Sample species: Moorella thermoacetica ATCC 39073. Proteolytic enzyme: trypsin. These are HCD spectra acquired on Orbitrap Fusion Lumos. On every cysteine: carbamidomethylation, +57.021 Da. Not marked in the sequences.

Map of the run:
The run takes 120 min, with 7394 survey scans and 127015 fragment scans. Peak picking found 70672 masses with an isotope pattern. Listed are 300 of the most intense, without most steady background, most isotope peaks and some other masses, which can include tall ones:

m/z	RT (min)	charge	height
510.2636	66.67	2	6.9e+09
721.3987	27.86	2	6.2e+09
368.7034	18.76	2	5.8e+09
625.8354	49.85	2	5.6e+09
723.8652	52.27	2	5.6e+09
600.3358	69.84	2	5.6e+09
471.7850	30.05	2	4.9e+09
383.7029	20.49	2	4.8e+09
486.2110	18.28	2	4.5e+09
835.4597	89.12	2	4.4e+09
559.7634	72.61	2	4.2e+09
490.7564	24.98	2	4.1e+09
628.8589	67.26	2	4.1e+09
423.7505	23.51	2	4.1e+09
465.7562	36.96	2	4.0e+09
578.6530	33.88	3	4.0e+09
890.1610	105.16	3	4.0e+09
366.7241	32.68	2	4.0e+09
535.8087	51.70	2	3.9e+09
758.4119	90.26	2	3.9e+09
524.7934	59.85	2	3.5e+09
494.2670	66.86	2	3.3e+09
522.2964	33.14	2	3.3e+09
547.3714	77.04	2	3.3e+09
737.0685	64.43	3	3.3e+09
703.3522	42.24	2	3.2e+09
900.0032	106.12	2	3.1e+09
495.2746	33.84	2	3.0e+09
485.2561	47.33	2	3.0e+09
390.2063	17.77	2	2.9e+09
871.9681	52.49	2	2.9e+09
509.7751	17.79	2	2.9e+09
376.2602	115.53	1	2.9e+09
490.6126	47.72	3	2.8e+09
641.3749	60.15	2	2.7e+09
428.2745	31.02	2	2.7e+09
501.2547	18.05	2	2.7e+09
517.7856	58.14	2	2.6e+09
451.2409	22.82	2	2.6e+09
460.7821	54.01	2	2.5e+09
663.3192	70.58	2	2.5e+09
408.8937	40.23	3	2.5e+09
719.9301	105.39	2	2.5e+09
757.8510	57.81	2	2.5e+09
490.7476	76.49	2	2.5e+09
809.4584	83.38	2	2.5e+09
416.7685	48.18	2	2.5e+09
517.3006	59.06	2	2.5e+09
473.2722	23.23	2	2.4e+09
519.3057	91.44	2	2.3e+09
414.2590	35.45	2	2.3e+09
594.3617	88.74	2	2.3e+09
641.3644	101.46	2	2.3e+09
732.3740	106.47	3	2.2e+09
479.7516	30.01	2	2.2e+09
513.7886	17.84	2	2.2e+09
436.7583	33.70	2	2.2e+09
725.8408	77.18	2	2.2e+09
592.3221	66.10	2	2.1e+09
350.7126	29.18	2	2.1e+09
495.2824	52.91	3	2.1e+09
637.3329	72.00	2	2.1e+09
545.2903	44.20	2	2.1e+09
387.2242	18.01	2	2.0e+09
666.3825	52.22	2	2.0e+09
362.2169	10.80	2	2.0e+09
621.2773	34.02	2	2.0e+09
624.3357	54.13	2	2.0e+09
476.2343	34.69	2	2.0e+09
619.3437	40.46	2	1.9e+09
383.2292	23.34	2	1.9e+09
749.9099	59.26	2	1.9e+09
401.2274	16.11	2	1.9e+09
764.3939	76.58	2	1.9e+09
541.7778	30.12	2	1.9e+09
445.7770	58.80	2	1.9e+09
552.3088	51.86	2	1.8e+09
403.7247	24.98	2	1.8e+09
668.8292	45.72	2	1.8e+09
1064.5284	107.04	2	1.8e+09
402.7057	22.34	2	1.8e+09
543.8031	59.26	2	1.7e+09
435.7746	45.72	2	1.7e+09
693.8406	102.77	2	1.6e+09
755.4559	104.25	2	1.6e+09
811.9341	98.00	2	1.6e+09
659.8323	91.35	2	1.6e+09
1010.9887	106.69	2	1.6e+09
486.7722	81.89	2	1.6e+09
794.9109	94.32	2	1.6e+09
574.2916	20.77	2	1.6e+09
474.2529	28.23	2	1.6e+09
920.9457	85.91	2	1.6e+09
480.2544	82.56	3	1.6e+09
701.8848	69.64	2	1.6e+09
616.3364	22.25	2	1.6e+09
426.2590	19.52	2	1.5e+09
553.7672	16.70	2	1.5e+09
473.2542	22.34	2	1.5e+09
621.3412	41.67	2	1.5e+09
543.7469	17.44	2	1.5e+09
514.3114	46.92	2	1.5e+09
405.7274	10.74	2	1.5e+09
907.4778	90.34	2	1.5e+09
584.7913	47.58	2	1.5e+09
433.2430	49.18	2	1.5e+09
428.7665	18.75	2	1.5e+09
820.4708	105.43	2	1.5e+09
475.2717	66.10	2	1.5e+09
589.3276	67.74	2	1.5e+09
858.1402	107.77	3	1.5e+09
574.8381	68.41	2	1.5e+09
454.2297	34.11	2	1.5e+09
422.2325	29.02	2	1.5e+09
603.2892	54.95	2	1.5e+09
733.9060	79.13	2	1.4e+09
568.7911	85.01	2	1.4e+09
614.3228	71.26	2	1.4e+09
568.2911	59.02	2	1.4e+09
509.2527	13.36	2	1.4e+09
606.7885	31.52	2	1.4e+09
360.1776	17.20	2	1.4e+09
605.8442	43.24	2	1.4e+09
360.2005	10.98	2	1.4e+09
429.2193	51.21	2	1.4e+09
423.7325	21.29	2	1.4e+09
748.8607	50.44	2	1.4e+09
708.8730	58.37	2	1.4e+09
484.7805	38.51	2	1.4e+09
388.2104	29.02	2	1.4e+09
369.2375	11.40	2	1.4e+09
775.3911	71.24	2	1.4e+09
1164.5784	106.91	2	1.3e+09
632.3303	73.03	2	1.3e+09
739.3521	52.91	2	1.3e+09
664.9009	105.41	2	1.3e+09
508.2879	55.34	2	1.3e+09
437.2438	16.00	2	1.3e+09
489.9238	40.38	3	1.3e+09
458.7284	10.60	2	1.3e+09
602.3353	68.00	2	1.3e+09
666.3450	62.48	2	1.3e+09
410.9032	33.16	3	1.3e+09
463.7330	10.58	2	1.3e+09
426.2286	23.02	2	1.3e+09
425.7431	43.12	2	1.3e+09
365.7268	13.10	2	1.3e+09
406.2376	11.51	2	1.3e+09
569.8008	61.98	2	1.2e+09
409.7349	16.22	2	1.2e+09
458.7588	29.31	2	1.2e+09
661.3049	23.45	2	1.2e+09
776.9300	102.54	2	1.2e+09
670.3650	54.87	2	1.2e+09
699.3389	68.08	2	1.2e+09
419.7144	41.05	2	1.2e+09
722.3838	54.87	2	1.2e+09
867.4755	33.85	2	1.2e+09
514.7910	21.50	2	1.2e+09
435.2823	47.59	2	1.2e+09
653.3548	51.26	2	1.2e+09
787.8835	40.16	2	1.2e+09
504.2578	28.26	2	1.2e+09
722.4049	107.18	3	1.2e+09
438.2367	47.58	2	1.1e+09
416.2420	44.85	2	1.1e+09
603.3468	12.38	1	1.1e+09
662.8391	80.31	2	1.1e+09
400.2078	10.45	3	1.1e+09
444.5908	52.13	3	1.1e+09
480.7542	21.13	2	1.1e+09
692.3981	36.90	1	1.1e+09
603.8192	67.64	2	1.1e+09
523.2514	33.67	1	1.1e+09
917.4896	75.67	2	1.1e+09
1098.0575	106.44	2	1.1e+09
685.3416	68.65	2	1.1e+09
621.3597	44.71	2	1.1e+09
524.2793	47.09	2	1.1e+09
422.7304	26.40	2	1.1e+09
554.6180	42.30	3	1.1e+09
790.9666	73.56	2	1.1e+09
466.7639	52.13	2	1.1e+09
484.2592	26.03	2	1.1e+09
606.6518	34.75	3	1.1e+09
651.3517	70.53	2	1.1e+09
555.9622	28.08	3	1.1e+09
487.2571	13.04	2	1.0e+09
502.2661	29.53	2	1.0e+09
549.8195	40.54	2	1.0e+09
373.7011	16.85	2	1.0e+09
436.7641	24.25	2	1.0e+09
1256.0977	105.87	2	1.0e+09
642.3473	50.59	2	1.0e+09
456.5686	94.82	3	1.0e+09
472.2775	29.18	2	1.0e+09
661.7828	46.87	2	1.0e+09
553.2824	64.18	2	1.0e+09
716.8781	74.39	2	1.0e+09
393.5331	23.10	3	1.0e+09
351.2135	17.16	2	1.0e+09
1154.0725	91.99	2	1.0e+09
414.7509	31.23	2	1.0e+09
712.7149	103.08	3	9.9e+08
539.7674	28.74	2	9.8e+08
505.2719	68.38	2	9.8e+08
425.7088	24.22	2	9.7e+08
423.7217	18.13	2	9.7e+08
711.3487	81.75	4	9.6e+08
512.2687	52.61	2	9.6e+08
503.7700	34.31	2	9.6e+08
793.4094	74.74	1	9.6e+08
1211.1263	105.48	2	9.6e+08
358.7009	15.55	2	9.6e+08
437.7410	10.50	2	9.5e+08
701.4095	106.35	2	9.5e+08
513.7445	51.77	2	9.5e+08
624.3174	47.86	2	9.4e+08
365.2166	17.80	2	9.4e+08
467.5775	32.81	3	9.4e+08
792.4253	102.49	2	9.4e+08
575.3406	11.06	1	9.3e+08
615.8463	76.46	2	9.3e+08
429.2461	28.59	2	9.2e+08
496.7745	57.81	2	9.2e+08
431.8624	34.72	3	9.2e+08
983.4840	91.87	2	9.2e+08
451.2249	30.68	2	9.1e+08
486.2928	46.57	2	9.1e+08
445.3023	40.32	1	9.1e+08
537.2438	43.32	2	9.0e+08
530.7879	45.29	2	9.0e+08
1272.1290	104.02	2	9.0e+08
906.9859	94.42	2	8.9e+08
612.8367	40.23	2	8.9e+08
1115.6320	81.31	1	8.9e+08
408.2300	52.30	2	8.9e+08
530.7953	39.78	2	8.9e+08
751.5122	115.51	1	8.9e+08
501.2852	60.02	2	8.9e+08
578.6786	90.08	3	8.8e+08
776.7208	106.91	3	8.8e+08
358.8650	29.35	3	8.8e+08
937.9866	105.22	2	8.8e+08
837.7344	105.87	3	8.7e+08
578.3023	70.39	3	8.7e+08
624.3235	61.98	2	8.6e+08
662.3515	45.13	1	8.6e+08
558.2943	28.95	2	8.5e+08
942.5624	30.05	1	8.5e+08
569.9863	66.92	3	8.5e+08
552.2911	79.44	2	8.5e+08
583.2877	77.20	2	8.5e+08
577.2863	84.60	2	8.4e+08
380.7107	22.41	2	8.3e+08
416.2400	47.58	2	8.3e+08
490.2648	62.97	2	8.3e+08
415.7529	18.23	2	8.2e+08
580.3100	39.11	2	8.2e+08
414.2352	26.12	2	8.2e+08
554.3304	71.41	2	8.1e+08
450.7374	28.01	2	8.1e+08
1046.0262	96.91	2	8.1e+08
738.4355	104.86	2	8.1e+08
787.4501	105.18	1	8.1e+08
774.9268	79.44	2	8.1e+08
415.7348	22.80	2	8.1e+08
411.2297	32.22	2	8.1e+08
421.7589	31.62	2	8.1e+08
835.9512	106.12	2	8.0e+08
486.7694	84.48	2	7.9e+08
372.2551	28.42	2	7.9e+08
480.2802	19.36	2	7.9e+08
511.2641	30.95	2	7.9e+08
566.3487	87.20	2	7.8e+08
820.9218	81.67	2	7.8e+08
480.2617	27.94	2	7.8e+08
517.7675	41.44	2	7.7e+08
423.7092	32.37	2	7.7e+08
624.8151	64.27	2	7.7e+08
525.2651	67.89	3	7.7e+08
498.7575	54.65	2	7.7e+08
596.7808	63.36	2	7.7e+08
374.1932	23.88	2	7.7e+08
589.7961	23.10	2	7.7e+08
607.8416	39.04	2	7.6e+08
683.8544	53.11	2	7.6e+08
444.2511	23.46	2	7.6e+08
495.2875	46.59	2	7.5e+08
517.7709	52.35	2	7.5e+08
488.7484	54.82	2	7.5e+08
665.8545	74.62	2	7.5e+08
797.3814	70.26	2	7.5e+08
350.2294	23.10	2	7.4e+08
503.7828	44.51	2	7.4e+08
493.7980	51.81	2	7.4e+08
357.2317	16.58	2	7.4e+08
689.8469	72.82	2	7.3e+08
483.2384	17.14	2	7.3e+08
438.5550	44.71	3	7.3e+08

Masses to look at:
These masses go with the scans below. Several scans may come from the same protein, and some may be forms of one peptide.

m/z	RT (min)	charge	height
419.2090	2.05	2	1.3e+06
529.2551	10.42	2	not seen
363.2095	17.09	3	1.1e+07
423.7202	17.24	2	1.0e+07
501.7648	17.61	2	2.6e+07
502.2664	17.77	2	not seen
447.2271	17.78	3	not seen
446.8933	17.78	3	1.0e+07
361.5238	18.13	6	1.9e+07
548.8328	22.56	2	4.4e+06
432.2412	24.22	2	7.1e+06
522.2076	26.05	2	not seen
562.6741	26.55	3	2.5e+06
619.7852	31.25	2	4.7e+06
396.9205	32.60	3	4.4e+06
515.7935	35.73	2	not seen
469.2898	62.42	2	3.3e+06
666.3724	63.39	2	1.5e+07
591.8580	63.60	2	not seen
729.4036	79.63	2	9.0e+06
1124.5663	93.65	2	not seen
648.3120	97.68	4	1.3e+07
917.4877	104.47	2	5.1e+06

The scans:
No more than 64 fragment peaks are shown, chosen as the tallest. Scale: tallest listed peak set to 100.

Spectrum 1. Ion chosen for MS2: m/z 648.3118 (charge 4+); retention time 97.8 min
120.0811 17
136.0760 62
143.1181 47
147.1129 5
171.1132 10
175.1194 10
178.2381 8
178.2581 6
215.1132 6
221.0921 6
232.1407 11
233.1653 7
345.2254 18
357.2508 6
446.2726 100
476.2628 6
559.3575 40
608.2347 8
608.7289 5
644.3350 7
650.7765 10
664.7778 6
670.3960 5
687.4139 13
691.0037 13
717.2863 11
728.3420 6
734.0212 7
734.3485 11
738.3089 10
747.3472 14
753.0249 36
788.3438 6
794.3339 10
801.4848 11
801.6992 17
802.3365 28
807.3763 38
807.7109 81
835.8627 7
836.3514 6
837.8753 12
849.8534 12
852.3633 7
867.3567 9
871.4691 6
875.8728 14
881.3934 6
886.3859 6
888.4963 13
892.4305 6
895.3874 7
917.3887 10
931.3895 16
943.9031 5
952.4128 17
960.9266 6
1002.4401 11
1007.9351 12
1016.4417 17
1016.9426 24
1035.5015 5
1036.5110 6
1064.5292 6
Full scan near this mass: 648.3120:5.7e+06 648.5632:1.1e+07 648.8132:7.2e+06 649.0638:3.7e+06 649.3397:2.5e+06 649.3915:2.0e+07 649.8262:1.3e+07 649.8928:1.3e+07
Best match: unidentified

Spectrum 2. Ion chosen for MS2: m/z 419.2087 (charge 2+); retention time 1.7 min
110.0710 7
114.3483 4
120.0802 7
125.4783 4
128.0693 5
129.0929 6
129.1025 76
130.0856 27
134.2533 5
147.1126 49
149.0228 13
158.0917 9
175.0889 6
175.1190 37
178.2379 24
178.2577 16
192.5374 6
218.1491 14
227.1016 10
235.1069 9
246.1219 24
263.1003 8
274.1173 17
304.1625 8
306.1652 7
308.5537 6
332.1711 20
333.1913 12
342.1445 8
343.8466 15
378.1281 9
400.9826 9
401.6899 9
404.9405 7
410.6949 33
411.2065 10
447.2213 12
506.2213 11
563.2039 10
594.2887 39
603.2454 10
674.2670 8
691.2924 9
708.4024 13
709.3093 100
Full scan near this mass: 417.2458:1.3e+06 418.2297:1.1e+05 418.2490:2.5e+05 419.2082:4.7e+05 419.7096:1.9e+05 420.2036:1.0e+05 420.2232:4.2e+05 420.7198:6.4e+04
Best match: KDFDNAK
Confidence in the match: almost certain
Could also be: none in contention
Peak assignments: 147.11 -> y1; 218.15 -> y2; 447.22 -> y4; 594.29 -> y5; 709.31 -> y6; 506.22 -> b4; 691.29 -> b6; 129.10 -> y1-H2O; 130.09 -> y1-NH3; 227.10 -> b2-NH3; 603.25 -> b5-NH3; 674.27 -> b6-NH3; 410.69 -> precursor-NH3^2; 235.11 -> internal DF-CO; 263.10 -> internal DF; 378.13 -> internal DFD; 120.08 -> F immonium

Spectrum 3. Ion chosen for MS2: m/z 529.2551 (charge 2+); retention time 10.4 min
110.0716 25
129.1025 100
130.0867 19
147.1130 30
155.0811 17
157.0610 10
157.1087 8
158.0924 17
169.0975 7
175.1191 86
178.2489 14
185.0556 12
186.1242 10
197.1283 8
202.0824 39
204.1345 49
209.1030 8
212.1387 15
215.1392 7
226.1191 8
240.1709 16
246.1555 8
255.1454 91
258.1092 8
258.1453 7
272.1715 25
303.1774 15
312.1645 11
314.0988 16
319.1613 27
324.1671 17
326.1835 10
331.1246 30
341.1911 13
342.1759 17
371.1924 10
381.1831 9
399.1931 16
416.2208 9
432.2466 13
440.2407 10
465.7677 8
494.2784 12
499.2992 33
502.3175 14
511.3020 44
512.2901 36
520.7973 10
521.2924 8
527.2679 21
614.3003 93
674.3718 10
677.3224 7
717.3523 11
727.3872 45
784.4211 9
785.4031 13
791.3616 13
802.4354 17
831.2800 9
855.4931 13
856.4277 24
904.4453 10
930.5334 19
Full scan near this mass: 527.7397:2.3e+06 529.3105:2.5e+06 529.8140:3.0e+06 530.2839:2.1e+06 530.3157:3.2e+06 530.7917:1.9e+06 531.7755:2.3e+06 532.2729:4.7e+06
Best match: SNEISSGHAR
Confidence in the match: almost certain
Could also be: none in contention
Peak assignments: 175.12 -> y1; 246.16 -> y2; 440.24 -> y4; 527.27 -> y5; 614.30 -> y6; 727.39 -> y7; 856.43 -> y8; 202.08 -> b2; 331.12 -> b3; 157.11 -> y1-H2O; 158.09 -> y1-NH3; 185.06 -> b2-NH3; 314.10 -> b3-NH3; 110.07 -> H immonium

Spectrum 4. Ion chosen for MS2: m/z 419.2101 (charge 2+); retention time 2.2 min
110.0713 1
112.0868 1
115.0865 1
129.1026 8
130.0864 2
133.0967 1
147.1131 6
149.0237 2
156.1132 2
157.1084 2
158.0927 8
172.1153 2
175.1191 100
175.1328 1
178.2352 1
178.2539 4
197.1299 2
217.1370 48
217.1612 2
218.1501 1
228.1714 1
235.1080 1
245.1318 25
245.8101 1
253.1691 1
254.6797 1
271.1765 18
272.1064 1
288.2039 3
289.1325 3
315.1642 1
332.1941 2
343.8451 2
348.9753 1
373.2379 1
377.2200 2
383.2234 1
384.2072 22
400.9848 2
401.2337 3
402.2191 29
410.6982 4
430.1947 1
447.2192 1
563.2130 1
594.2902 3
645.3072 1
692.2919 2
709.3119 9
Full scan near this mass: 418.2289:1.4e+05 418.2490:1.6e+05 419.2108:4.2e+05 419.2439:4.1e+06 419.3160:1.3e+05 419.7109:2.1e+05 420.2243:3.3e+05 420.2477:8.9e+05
Same precursor as scan 2 and at about the same time. The peaks in common include that scan's y1, y2, y4, y5 and y6.
Best match: KDFDNAK
Confidence in the match: highly likely
Could also be: none in contention
Peak assignments: 147.11 -> y1; 218.15 -> y2; 332.19 -> y3; 447.22 -> y4; 594.29 -> y5; 709.31 -> y6; 129.10 -> y1-H2O; 130.09 -> y1-NH3; 315.16 -> y3-NH3; 430.19 -> y4-NH3; 289.13 -> y5-NH3^2; 692.29 -> y6-NH3; 410.70 -> precursor-NH3^2

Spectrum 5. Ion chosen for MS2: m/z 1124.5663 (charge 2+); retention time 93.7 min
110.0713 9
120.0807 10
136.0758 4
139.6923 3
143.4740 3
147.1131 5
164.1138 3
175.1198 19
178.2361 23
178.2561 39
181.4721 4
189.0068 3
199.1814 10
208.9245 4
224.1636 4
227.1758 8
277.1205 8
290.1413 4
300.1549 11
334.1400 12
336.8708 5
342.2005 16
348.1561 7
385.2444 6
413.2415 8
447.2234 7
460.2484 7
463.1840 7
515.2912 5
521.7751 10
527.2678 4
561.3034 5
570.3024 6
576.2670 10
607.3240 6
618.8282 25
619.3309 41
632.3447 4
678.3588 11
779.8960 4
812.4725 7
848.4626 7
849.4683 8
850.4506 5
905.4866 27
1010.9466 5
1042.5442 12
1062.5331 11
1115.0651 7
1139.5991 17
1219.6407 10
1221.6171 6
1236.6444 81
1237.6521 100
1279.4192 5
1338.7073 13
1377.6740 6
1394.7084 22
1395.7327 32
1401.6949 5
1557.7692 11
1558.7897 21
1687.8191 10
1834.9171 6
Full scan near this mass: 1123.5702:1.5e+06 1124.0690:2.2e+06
Best match: none found

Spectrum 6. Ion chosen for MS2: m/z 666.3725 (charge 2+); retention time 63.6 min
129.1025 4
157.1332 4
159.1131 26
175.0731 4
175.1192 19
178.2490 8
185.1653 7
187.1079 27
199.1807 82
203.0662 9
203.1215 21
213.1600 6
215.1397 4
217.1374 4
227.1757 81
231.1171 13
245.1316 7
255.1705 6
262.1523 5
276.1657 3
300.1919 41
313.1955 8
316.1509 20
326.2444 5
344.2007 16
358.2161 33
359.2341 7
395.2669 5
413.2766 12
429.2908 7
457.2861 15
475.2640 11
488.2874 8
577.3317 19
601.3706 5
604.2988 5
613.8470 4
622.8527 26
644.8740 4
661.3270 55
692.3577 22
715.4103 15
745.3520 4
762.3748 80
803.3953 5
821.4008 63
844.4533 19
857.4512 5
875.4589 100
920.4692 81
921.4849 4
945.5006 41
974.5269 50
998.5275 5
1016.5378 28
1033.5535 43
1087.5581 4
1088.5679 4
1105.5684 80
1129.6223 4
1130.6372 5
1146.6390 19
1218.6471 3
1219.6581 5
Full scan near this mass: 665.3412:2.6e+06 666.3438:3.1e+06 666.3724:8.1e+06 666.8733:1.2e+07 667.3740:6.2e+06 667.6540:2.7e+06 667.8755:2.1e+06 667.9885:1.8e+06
Best match: IIMVLTGENVSR
Confidence in the match: almost certain
Could also be: none in contention
Peak assignments: 175.12 -> y1; 262.15 -> y2; 475.26 -> y4; 661.33 -> y6; 762.37 -> y7; 875.46 -> y8; 974.53 -> y9; 1105.57 -> y10; 1218.65 -> y11; 227.18 -> b2; 358.22 -> b3; 457.29 -> b4; 745.35 -> y7-NH3; 857.45 -> y8-H2O; 1087.56 -> y10-H2O; 199.18 -> a2; 429.29 -> a4; 185.17 -> internal VL-CO; 203.12 -> internal MV-CO; 213.16 -> internal VL; 215.14 -> internal LT; 217.14 -> internal IM-CO; 231.12 -> internal MV; 245.13 -> internal IM; 344.20 -> internal IMV; 1088.57 -> y10-H2O isotope; 1219.66 -> y11 isotope
Likely interfering peptide: SVLLVEDSTLTR (2+), giving 187.11 -> b2; 276.17 -> y2; 300.19 -> b3; 413.28 -> b4; 577.33 -> y5; 692.36 -> y6; 821.40 -> y7; 920.47 -> y8; 1033.55 -> y9; 1146.64 -> y10

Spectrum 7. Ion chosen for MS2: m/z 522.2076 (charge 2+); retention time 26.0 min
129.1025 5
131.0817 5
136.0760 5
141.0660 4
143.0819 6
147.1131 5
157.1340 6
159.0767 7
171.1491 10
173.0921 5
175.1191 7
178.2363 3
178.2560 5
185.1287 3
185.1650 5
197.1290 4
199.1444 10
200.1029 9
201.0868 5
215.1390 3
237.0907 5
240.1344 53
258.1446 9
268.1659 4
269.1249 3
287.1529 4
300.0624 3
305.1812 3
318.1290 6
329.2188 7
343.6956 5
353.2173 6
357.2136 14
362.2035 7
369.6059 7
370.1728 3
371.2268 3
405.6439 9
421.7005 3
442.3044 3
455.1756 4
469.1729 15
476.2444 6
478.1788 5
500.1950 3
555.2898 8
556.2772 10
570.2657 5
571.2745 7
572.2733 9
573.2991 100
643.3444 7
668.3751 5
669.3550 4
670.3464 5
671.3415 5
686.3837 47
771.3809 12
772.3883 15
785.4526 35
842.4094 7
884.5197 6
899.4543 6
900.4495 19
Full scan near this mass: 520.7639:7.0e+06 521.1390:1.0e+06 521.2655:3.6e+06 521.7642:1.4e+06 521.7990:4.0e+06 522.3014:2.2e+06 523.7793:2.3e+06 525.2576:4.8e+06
Best match: unassigned
A peptide near this m/z would explain some peaks: GTVVLPNGTGK (2+), giving 147.11 -> y1; 159.08 -> b2; 258.14 -> b3; 305.18 -> y3; 357.21 -> b4; 362.20 -> y4; 476.24 -> y5; 573.30 -> y6; 686.38 -> y7; 785.45 -> y8; 884.52 -> y9

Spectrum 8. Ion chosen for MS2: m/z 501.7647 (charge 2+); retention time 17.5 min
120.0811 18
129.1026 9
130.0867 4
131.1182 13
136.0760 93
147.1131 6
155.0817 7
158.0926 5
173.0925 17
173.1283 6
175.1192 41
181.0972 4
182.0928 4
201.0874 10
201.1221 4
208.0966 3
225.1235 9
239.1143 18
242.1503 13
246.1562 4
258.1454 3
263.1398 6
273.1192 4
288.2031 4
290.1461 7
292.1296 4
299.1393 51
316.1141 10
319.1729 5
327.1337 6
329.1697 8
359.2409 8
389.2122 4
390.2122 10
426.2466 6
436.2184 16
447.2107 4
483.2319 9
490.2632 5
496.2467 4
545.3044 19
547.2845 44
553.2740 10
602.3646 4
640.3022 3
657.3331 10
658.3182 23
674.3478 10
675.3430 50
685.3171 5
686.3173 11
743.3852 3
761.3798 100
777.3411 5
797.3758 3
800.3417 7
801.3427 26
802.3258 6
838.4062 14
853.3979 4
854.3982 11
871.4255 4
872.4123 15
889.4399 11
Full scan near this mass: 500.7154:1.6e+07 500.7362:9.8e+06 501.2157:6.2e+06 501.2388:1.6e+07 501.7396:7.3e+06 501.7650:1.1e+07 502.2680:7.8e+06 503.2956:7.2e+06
Best match: IQSEGELAR
Confidence in the match: almost certain
Could also be: none in contention
Peak assignments: 175.12 -> y1; 246.16 -> y2; 359.24 -> y3; 545.30 -> y5; 674.35 -> y6; 761.38 -> y7; 889.44 -> y8; 242.15 -> b2; 158.09 -> y1-NH3; 871.43 -> y8-H2O; 872.41 -> y8-NH3; 436.22 -> y8-H2O^2; 225.12 -> b2-NH3; 316.11 -> internal EGE
Likely interfering peptide: YYQGTVDR (2+), giving 290.15 -> y2; 327.13 -> b2; 389.21 -> y3; 490.26 -> y4; 547.28 -> y5; 675.34 -> y6; 838.41 -> y7

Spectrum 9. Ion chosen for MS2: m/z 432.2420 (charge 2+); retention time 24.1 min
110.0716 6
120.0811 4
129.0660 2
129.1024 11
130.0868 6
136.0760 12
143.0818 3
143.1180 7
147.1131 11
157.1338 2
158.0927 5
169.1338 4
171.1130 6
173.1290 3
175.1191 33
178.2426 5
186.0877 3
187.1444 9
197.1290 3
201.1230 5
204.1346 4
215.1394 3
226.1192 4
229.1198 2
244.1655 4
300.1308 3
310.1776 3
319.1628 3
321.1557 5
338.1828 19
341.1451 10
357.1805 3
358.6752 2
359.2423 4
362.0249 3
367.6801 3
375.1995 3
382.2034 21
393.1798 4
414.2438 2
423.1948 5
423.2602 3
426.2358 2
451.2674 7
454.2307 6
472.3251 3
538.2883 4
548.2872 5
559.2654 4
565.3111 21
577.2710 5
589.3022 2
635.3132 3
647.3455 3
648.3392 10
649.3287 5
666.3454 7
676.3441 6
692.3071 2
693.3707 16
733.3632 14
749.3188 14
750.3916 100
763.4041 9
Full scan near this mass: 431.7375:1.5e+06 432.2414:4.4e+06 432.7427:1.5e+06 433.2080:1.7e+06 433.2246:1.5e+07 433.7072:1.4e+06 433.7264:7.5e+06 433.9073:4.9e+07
Best match: IGQNLYR
Confidence in the match: almost certain
Could also be: none in contention
Peak assignments: 175.12 -> y1; 338.18 -> y2; 451.27 -> y3; 565.31 -> y4; 693.37 -> y5; 750.39 -> y6; 171.11 -> b2; 158.09 -> y1-NH3; 321.16 -> y2-NH3; 548.29 -> y4-NH3; 676.34 -> y5-NH3; 733.36 -> y6-NH3; 143.12 -> a2; 186.09 -> internal GQ; 300.13 -> internal GQN; 136.08 -> Y immonium
Likely interfering peptide: VPQDLYK (2+), giving 147.11 -> y1; 197.13 -> b2; 310.18 -> y2; 423.26 -> y3; 538.29 -> y4; 666.35 -> y5; 763.40 -> y6

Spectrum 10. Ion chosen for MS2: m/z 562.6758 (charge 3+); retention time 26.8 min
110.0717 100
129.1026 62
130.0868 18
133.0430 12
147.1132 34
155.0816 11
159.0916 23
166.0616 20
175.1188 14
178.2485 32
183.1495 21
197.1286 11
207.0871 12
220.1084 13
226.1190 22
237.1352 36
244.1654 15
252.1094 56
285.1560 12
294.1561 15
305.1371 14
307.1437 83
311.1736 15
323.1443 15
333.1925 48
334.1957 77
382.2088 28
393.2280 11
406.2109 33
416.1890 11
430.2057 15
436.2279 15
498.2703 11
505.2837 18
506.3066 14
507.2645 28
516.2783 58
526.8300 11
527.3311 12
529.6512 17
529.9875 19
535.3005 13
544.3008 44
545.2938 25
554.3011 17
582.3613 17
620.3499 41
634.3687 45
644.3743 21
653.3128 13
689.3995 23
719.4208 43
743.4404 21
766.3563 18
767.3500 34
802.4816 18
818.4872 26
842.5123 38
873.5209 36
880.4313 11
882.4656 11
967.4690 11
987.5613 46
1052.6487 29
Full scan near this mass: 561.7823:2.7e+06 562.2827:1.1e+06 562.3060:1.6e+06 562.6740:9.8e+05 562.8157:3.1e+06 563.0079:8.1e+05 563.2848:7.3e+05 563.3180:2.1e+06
Best match: VHGVIQPIVVKPAGSGK
Confidence in the match: almost certain
Could also be: none in contention
Peak assignments: 147.11 -> y1; 516.28 -> y6; 644.37 -> y7; 743.44 -> y8; 842.51 -> y9; 1052.65 -> y11; 526.83 -> y11^2; 529.65 -> y16^3; 237.14 -> b2; 294.16 -> b3; 393.23 -> b4; 506.31 -> b5; 634.37 -> b6; 129.10 -> y1-H2O; 130.09 -> y1-NH3; 498.27 -> y6-H2O; 226.12 -> internal PAG; 110.07 -> H immonium; 527.33 -> y11^2 isotope; 529.99 -> y16^3 isotope
Likely interfering peptide: HNAIAIVVCK (2+), giving 252.11 -> b2; 307.14 -> y2; 323.14 -> b3; 406.21 -> y3; 436.23 -> b4; 505.28 -> y4; 620.35 -> b6; 689.40 -> y6; 719.42 -> b7; 818.49 -> b8; 873.52 -> y8; 987.56 -> y9

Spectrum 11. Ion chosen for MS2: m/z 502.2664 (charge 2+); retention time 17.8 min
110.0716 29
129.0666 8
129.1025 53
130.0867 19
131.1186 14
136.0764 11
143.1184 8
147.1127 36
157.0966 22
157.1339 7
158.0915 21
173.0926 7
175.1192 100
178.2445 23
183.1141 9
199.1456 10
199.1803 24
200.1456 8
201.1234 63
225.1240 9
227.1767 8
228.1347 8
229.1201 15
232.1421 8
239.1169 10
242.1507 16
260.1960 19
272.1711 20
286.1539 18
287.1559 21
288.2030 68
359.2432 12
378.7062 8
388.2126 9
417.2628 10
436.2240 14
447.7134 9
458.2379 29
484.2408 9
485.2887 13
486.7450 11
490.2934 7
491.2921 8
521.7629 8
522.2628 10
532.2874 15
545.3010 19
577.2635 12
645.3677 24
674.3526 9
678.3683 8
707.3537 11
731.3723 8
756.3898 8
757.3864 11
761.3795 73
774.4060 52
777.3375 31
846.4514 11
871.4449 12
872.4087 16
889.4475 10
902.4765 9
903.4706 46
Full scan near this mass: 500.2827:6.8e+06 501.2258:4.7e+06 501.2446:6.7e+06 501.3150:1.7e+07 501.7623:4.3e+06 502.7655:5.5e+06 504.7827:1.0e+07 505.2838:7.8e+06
Best match: IQSEGELAR at M+1
Confidence in the match: almost certain
Could also be: none in contention
Peak assignments: 175.12 -> y1; 359.24 -> y3; 545.30 -> y5; 674.35 -> y6; 761.38 -> y7; 889.45 -> y8; 242.15 -> b2; 757.39 -> b7; 158.09 -> y1-NH3; 871.44 -> y8-H2O; 872.41 -> y8-NH3; 436.22 -> y8-H2O^2; 225.12 -> b2-NH3

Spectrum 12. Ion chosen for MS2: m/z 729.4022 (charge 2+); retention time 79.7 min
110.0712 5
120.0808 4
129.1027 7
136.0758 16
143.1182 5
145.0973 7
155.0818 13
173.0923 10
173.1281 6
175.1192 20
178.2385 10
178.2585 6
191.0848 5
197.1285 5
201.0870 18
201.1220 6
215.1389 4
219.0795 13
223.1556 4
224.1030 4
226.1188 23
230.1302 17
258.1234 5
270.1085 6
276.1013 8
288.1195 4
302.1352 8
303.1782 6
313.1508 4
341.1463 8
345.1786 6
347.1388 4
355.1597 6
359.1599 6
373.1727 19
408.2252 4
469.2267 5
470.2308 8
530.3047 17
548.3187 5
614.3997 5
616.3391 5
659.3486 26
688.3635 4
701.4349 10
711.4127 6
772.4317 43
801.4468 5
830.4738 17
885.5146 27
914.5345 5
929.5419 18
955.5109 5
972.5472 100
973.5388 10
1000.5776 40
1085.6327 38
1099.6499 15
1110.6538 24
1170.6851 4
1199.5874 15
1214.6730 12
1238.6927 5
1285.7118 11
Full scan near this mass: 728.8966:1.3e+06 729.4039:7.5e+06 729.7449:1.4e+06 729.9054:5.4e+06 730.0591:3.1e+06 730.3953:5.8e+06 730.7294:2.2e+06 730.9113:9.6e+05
Best match: ATAEISLIENLQR
Confidence in the match: almost certain
Could also be: none in contention
Peak assignments: 175.12 -> y1; 303.18 -> y2; 530.30 -> y4; 659.35 -> y5; 772.43 -> y6; 885.51 -> y7; 972.55 -> y8; 1085.63 -> y9; 1214.67 -> y10; 1285.71 -> y11; 173.09 -> b2; 373.17 -> b4; 155.08 -> b2-H2O; 226.12 -> b3-H2O; 355.16 -> b4-H2O; 145.10 -> a2; 345.18 -> a4; 173.13 -> internal IS-CO; 201.09 -> internal AE; 201.12 -> internal IS; 302.14 -> internal TAE
Likely interfering peptide: ESAAVAVESGLIVGR (2+), giving 288.12 -> b3; 614.40 -> y6; 701.43 -> y7; 830.47 -> y8; 929.54 -> y9; 1000.58 -> y10; 1099.65 -> y11; 1170.69 -> y12

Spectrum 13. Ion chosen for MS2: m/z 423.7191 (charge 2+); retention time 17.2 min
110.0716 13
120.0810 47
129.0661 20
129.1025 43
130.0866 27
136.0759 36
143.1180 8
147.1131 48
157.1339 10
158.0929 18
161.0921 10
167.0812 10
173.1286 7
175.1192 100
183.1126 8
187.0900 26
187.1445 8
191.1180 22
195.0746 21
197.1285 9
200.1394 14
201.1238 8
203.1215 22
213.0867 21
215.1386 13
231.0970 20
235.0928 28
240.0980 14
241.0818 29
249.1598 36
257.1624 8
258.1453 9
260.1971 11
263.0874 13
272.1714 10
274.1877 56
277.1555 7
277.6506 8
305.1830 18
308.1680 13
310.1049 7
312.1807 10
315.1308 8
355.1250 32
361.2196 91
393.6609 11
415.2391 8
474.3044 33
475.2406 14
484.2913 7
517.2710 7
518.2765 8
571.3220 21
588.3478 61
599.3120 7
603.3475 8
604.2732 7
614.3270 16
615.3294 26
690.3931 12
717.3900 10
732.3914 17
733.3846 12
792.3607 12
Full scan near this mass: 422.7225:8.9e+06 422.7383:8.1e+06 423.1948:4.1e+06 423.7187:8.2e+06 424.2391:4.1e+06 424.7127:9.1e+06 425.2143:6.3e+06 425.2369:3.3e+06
Best match: EENLSVR
Confidence in the match: almost certain
Could also be: none in contention
Peak assignments: 175.12 -> y1; 274.19 -> y2; 361.22 -> y3; 474.30 -> y4; 588.35 -> y5; 717.39 -> y6; 158.09 -> y1-NH3; 257.16 -> y2-NH3; 571.32 -> y5-NH3; 241.08 -> b2-H2O; 355.13 -> b3-H2O; 231.10 -> a2

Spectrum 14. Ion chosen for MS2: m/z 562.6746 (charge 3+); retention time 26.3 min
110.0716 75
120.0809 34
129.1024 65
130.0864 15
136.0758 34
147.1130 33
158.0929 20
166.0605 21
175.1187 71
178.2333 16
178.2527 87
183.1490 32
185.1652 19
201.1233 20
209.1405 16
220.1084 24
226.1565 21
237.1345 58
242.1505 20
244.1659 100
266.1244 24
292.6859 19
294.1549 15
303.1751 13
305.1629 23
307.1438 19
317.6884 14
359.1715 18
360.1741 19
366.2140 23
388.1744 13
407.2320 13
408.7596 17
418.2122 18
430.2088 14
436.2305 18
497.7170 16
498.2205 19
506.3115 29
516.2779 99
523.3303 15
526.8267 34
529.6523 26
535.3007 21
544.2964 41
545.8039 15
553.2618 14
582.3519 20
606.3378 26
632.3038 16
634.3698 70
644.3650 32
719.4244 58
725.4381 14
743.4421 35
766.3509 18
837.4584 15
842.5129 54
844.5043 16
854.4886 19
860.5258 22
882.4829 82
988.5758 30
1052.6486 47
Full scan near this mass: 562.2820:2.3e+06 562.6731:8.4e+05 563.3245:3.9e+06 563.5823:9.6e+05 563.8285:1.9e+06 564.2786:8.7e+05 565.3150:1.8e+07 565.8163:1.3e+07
Same precursor as scan 10 and at about the same time. Recurring here: scan 10's b6, y1, y6, y8, y9, y11, y11^2 and y16^3.
Best match: VHGVIQPIVVKPAGSGK
Confidence in the match: almost certain
Could also be: none in contention
Peak assignments: 147.11 -> y1; 516.28 -> y6; 743.44 -> y8; 842.51 -> y9; 1052.65 -> y11; 526.83 -> y11^2; 725.44 -> y15^2; 529.65 -> y16^3; 237.13 -> b2; 294.15 -> b3; 506.31 -> b5; 634.37 -> b6; 317.69 -> b6^2; 366.21 -> b7^2; 844.50 -> b8; 129.10 -> y1-H2O; 130.09 -> y1-NH3; 209.14 -> a2; 110.07 -> H immonium

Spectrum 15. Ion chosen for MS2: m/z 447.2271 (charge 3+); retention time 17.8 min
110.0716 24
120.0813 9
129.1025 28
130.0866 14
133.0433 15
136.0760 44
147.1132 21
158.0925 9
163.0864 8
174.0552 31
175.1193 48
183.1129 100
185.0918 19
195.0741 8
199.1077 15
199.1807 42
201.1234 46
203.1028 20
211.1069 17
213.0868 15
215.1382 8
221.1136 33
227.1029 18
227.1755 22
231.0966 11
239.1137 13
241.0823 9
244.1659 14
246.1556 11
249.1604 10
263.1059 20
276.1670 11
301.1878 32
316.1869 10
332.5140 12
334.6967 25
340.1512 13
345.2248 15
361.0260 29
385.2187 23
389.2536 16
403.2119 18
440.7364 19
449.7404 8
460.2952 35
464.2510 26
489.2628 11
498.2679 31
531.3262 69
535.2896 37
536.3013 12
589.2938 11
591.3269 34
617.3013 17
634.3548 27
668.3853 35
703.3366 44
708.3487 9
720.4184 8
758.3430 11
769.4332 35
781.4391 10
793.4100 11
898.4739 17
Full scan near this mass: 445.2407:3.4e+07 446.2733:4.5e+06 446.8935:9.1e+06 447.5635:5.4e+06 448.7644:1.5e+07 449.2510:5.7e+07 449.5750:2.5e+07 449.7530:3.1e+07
Best match: EVDPETHAAITR at M+1
Confidence in the match: almost certain
Could also be: none in contention
Peak assignments: 175.12 -> y1; 276.17 -> y2; 389.25 -> y3; 531.33 -> y5; 668.39 -> y6; 334.70 -> y6^2; 769.43 -> y7; 385.22 -> y7^2; 898.47 -> y8; 449.74 -> y8^2; 498.27 -> y9^2; 332.51 -> y9^3; 158.09 -> y1-NH3; 440.74 -> y8-H2O^2; 489.26 -> y9-H2O^2; 211.11 -> b2-H2O; 201.12 -> a2; 110.07 -> H immonium

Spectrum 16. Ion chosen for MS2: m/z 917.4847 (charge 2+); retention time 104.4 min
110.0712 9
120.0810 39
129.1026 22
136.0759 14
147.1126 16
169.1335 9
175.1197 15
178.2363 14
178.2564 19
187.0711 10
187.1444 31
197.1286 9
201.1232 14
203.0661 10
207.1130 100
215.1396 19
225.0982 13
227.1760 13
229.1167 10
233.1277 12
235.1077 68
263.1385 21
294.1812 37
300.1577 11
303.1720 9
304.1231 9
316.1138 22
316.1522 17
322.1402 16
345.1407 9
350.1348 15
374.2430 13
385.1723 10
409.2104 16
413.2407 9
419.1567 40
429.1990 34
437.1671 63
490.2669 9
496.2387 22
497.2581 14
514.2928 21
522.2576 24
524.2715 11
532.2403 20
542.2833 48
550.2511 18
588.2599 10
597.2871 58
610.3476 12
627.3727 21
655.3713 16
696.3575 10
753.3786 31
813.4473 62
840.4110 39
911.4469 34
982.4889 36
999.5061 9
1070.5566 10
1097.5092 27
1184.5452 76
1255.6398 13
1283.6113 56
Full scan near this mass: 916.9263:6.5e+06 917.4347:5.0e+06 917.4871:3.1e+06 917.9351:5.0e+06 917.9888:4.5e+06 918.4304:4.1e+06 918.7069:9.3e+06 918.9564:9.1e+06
Best match: TITTSDQMLQELVNLK
Confidence in the match: about even
Could also be: none in contention
Peak assignments: 147.11 -> y1; 374.24 -> y3; 215.14 -> b2; 129.10 -> y1-H2O; 197.13 -> b2-H2O; 187.14 -> a2

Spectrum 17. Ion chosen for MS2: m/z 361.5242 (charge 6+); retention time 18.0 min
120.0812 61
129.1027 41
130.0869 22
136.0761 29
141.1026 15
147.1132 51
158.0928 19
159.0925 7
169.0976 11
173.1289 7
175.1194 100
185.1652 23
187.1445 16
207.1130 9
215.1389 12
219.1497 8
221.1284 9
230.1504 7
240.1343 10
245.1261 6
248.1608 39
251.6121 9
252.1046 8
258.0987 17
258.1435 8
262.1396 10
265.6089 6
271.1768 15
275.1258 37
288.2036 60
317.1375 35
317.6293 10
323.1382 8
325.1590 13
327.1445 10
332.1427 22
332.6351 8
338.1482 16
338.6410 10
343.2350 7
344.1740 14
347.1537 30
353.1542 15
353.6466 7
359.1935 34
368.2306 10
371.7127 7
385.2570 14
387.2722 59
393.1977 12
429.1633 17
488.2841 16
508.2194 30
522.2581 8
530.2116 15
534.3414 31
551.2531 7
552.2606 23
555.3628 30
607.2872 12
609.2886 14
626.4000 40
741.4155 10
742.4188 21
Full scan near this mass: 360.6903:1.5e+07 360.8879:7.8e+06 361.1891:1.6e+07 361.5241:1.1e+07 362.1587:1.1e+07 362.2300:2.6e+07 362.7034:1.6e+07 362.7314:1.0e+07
Best match: no reliable match

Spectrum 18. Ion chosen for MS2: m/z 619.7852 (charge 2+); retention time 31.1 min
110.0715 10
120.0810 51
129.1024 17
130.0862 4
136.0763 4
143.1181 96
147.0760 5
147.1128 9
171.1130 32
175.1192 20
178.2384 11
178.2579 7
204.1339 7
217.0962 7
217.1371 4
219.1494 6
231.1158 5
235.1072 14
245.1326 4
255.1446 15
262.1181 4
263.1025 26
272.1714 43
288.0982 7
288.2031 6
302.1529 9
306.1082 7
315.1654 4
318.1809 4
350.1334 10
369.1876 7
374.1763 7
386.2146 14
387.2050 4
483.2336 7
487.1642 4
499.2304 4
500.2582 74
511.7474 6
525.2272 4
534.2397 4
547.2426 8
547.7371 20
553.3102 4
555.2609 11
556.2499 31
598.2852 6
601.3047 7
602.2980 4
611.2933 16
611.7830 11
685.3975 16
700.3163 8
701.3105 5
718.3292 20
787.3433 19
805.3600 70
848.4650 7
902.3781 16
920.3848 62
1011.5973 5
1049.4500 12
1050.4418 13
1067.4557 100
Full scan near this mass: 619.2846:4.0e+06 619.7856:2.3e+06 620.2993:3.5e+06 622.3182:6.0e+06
Best match: no confident match

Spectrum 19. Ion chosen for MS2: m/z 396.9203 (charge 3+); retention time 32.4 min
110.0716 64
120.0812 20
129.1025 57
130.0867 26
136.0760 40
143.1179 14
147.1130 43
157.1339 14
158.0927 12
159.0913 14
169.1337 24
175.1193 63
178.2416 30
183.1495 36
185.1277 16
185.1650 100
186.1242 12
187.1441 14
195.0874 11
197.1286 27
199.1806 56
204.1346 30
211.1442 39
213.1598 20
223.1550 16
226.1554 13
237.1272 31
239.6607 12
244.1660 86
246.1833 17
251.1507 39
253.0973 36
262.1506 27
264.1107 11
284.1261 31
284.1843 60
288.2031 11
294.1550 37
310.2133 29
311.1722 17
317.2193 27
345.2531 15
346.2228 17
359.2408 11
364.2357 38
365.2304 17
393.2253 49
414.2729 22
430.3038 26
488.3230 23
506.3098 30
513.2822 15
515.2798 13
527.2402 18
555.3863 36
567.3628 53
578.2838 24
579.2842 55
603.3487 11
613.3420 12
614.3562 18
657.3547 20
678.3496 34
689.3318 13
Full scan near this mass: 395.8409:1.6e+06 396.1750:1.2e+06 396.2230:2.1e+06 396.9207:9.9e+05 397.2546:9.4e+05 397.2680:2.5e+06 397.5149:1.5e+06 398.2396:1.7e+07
Compared with scan 14, the neutral mass is about 497.26 Da lighter. Shared peaks include that scan's b3, b5 and y1. Shifted by that mass: scan 14's y8 to 246.18 (y2 here), y9 to 345.25 (y3 here), y11 to 555.39 (y5 here).
Best match: VHGVIQPIVVK
Confidence in the match: almost certain
Could also be: none in contention
Peak assignments: 147.11 -> y1; 246.18 -> y2; 345.25 -> y3; 555.39 -> y5; 294.16 -> b3; 393.23 -> b4; 506.31 -> b5; 129.10 -> y1-H2O; 130.09 -> y1-NH3; 365.23 -> a4; 110.07 -> H immonium

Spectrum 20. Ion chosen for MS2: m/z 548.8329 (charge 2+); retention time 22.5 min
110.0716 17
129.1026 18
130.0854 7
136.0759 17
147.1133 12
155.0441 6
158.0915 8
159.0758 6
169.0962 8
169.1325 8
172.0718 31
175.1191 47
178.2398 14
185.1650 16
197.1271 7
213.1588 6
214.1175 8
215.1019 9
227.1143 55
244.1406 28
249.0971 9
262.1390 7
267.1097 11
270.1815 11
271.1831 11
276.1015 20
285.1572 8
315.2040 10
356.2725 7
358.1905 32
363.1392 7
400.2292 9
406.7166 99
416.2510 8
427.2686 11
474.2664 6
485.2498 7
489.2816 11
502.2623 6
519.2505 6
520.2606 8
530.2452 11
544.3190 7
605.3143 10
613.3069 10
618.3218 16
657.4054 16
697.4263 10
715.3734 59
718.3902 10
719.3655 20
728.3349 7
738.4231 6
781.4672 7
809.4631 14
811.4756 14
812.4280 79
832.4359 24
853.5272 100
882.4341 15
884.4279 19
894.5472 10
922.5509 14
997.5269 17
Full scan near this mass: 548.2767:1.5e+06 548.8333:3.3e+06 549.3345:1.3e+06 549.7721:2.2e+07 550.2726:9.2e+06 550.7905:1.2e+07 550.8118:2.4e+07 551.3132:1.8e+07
Best match: SRPVIANALR
Confidence in the match: almost certain
Could also be: none in contention
Peak assignments: 175.12 -> y1; 544.32 -> y5; 657.41 -> y6; 853.53 -> y8; 427.27 -> y8^2; 244.14 -> b2; 738.42 -> b7; 809.46 -> b8; 922.55 -> b9; 158.09 -> y1-NH3; 227.11 -> b2-NH3; 781.47 -> a8; 894.55 -> a9
Likely interfering peptide: GNLPPEATAAR (2+), giving 172.07 -> b2; 285.16 -> b3; 489.28 -> y5; 618.32 -> y6; 715.37 -> y7; 812.43 -> y8

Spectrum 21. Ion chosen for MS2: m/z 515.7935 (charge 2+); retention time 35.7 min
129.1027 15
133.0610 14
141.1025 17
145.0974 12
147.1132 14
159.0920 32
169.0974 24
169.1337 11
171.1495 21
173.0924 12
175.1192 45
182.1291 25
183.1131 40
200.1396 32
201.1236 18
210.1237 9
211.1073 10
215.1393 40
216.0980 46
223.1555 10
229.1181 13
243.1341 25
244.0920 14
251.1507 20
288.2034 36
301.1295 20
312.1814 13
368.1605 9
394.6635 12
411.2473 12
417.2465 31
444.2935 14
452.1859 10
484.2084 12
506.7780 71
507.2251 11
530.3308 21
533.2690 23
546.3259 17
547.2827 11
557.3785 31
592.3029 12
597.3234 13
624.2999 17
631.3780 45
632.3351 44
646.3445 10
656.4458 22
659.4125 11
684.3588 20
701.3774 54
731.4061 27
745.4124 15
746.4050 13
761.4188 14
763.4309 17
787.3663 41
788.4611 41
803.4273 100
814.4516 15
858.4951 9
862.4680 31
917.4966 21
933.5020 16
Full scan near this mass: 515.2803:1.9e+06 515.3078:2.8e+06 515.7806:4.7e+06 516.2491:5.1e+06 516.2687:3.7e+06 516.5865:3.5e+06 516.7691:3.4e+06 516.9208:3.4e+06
Best match: LEELAQSIK
Confidence in the match: almost certain
Could also be: none in contention
Peak assignments: 147.11 -> y1; 546.33 -> y5; 659.41 -> y6; 788.46 -> y7; 917.50 -> y8; 243.13 -> b2; 684.36 -> b6; 129.10 -> y1-H2O; 215.14 -> a2

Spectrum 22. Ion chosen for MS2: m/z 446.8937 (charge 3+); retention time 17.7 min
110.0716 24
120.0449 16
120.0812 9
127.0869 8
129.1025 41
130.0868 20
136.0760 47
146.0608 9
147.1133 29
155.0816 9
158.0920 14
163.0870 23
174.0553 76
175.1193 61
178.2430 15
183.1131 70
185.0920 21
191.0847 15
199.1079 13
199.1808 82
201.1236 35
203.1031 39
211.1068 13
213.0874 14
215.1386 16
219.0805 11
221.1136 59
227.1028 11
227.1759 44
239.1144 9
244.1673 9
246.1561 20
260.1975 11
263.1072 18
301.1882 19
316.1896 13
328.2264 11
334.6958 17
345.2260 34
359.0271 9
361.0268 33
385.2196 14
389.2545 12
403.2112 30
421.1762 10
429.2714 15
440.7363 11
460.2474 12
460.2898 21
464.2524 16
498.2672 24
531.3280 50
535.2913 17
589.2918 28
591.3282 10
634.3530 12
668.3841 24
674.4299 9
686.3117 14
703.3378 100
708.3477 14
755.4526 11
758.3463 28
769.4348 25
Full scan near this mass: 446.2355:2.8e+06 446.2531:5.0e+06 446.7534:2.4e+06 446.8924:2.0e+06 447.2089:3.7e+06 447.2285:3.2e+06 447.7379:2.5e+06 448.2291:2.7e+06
Best match: EVDPETHAAITR
Confidence in the match: almost certain
Could also be: none in contention
Peak assignments: 175.12 -> y1; 389.25 -> y3; 460.29 -> y4; 531.33 -> y5; 668.38 -> y6; 334.70 -> y6^2; 769.43 -> y7; 385.22 -> y7^2; 498.27 -> y9^2; 158.09 -> y1-NH3; 440.74 -> y8-H2O^2; 211.11 -> b2-H2O; 201.12 -> a2; 110.07 -> H immonium
Likely interfering peptide: EEVAYGPK (2+), giving 147.11 -> y1; 244.17 -> y2; 301.19 -> y3; 464.25 -> y4; 535.29 -> y5; 634.35 -> y6

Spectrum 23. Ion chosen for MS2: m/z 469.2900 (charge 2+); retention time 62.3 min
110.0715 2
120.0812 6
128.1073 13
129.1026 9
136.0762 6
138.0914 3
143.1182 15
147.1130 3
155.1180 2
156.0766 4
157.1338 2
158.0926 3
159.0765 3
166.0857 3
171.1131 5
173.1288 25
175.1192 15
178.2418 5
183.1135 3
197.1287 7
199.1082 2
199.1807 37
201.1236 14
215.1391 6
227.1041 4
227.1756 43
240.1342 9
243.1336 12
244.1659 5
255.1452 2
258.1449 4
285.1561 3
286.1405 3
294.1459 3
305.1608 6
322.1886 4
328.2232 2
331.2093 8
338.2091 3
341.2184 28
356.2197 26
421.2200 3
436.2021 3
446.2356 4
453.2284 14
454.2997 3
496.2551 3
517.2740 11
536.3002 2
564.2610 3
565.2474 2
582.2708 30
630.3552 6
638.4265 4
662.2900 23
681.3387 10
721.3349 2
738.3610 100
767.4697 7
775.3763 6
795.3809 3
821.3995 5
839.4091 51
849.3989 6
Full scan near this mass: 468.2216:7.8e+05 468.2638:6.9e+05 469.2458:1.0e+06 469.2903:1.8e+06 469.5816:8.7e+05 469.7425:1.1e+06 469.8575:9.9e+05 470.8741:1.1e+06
Best match: GLEALLPPK
Confidence in the match: highly likely
Could also be: none in contention
Peak assignments: 147.11 -> y1; 244.17 -> y2; 341.22 -> y3; 454.30 -> y4; 638.43 -> y6; 767.47 -> y7; 171.11 -> b2; 129.10 -> y1-H2O; 143.12 -> a2

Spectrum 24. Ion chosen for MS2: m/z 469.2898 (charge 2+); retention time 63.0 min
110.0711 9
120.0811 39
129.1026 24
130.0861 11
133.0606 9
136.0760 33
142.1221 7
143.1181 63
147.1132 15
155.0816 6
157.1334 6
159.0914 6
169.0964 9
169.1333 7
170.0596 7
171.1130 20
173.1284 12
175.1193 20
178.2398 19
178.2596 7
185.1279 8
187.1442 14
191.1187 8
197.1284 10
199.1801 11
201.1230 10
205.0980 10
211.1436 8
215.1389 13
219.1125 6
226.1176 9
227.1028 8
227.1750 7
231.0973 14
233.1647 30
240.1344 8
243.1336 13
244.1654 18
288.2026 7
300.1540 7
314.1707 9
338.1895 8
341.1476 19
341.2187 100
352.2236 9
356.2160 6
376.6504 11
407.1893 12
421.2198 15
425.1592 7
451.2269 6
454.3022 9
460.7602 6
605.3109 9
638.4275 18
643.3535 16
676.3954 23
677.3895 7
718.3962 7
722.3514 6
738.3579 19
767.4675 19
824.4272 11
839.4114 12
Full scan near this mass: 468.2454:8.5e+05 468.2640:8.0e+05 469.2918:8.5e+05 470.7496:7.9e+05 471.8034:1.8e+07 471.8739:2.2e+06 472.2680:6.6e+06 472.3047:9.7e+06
The same precursor as scan 23. Shared peaks include that scan's b2, y1, y2, y3, y4, y6 and y7.
Best match: GLEALLPPK
Confidence in the match: almost certain
Could also be: none in contention
Peak assignments: 147.11 -> y1; 244.17 -> y2; 341.22 -> y3; 454.30 -> y4; 638.43 -> y6; 767.47 -> y7; 171.11 -> b2; 300.15 -> b3; 129.10 -> y1-H2O; 130.09 -> y1-NH3; 143.12 -> a2; 314.17 -> internal LEA

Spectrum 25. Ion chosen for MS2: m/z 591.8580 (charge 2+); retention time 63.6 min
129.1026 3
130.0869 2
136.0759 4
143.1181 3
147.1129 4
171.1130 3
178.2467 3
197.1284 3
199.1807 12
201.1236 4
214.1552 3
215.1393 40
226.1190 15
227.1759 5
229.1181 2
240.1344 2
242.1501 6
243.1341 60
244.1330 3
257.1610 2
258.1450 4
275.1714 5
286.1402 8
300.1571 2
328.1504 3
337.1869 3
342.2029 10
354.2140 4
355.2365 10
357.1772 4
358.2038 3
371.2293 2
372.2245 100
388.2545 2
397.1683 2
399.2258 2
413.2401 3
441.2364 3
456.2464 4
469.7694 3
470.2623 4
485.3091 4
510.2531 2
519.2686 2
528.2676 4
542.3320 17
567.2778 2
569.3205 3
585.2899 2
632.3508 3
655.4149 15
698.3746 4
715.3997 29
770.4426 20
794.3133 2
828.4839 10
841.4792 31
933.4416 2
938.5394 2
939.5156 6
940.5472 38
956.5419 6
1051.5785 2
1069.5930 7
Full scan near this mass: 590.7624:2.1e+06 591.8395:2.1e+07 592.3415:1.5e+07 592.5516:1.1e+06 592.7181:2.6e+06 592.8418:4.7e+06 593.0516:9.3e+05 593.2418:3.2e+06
Best match: LLQLPTEIQK
Confidence in the match: almost certain
Could also be: none in contention
Peak assignments: 147.11 -> y1; 275.17 -> y2; 388.25 -> y3; 715.40 -> y6; 358.20 -> y6^2; 828.48 -> y7; 956.54 -> y8; 227.18 -> b2; 355.24 -> b3; 129.10 -> y1-H2O; 130.09 -> y1-NH3; 257.16 -> y2-H2O; 258.15 -> y2-NH3; 371.23 -> y3-NH3; 698.37 -> y6-NH3; 938.54 -> y8-H2O; 939.52 -> y8-NH3; 469.77 -> y8-H2O^2; 470.26 -> y8-NH3^2; 199.18 -> a2
Likely interfering peptide: LEVADIGIPQK (2+), giving 243.13 -> b2; 342.20 -> b3; 372.22 -> y3; 413.24 -> b4; 485.31 -> y4; 528.27 -> b5; 542.33 -> y5; 655.41 -> y6; 770.44 -> y7; 841.48 -> y8; 940.55 -> y9; 1069.59 -> y10

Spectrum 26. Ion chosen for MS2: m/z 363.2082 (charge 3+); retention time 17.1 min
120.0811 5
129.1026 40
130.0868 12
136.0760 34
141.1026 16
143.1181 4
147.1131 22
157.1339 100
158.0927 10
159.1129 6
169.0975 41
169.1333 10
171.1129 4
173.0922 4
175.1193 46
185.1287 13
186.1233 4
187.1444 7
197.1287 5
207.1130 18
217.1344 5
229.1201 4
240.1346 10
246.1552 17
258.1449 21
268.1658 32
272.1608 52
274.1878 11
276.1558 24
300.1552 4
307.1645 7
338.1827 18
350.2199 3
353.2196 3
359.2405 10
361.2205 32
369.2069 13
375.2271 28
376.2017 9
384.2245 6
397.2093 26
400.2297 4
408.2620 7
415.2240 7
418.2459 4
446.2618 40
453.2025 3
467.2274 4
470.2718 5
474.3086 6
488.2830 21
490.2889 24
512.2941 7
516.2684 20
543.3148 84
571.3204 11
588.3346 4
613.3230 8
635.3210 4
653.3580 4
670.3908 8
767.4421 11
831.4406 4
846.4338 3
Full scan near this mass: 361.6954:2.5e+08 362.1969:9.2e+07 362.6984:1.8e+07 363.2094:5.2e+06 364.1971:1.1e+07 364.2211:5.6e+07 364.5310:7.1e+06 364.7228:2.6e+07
Relative to scan 13, the neutral mass is about 241.18 Da heavier. Shared peaks include that scan's y1, y2, y3 and y4.
Best match: IKEENLSVR
Confidence in the match: highly likely
Could also be: none in contention
Peak assignments: 175.12 -> y1; 274.19 -> y2; 361.22 -> y3; 474.31 -> y4; 846.43 -> y7; 158.09 -> y1-NH3; 571.32 -> y5-NH3; 353.22 -> b3-H2O
Likely interfering peptide: MKPVM[+15.9949]ELAR (3+), giving 246.16 -> y2; 359.24 -> y3; 488.28 -> y4; 635.32 -> y5; 831.44 -> y7

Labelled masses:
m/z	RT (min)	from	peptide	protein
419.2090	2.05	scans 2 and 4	KDFDNAK	Chromosome segregation DNA-binding protein (Q2RFJ2)
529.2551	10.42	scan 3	SNEISSGHAR	Chromosome segregation DNA-binding protein (Q2RFJ2)
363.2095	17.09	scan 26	IKEENLSVR	Chromosome segregation DNA-binding protein (Q2RFJ2)
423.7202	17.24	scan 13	EENLSVR	Chromosome segregation DNA-binding protein (Q2RFJ2)
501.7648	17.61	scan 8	IQSEGELAR	Chromosome segregation DNA-binding protein (Q2RFJ2)
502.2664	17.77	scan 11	IQSEGELAR at M+1	Chromosome segregation DNA-binding protein (Q2RFJ2)
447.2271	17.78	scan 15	EVDPETHAAITR at M+1	Chromosome segregation DNA-binding protein (Q2RFJ2)
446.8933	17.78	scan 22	EVDPETHAAITR	Chromosome segregation DNA-binding protein (Q2RFJ2)
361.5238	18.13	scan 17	unassigned	-
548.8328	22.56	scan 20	SRPVIANALR	Chromosome segregation DNA-binding protein (Q2RFJ2)
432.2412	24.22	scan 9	IGQNLYR	Flagellar hook protein FlgE (Q2RKE2)
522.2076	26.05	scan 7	unassigned	-
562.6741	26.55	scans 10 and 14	VHGVIQPIVVKPAGSGK	Chromosome segregation DNA-binding protein (Q2RFJ2)
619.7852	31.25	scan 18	unassigned	-
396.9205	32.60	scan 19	VHGVIQPIVVK	Chromosome segregation DNA-binding protein (Q2RFJ2)
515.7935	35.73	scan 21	LEELAQSIK	Chromosome segregation DNA-binding protein (Q2RFJ2)
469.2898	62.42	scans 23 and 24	GLEALLPPK	Chromosome segregation DNA-binding protein (Q2RFJ2)
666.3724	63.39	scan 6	IIMVLTGENVSR	Chromosome segregation DNA-binding protein (Q2RFJ2)
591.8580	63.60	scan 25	LLQLPTEIQK	Chromosome segregation DNA-binding protein (Q2RFJ2)
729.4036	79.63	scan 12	ATAEISLIENLQR	Chromosome segregation DNA-binding protein (Q2RFJ2)
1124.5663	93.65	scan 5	unassigned	-
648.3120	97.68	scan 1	unassigned	-
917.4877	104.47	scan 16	TITTSDQMLQELVNLK (uncertain)	Flagellar hook protein FlgE (Q2RKE2), if the peptide is right

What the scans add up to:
- Scans 2, 3, 4, 6, 8, 10, 11, 12, 13, 14, 15, 19, 20, 21, 22, 23, 24, 25 and 26: 14 peptides of Chromosome segregation DNA-binding protein (Moth_2515, Q2RFJ2). These scans cover residues 9-29, 44-76, 108-120, 153-172, 176-185, 203-211, 220-228 and 280-291 of its 294 residues.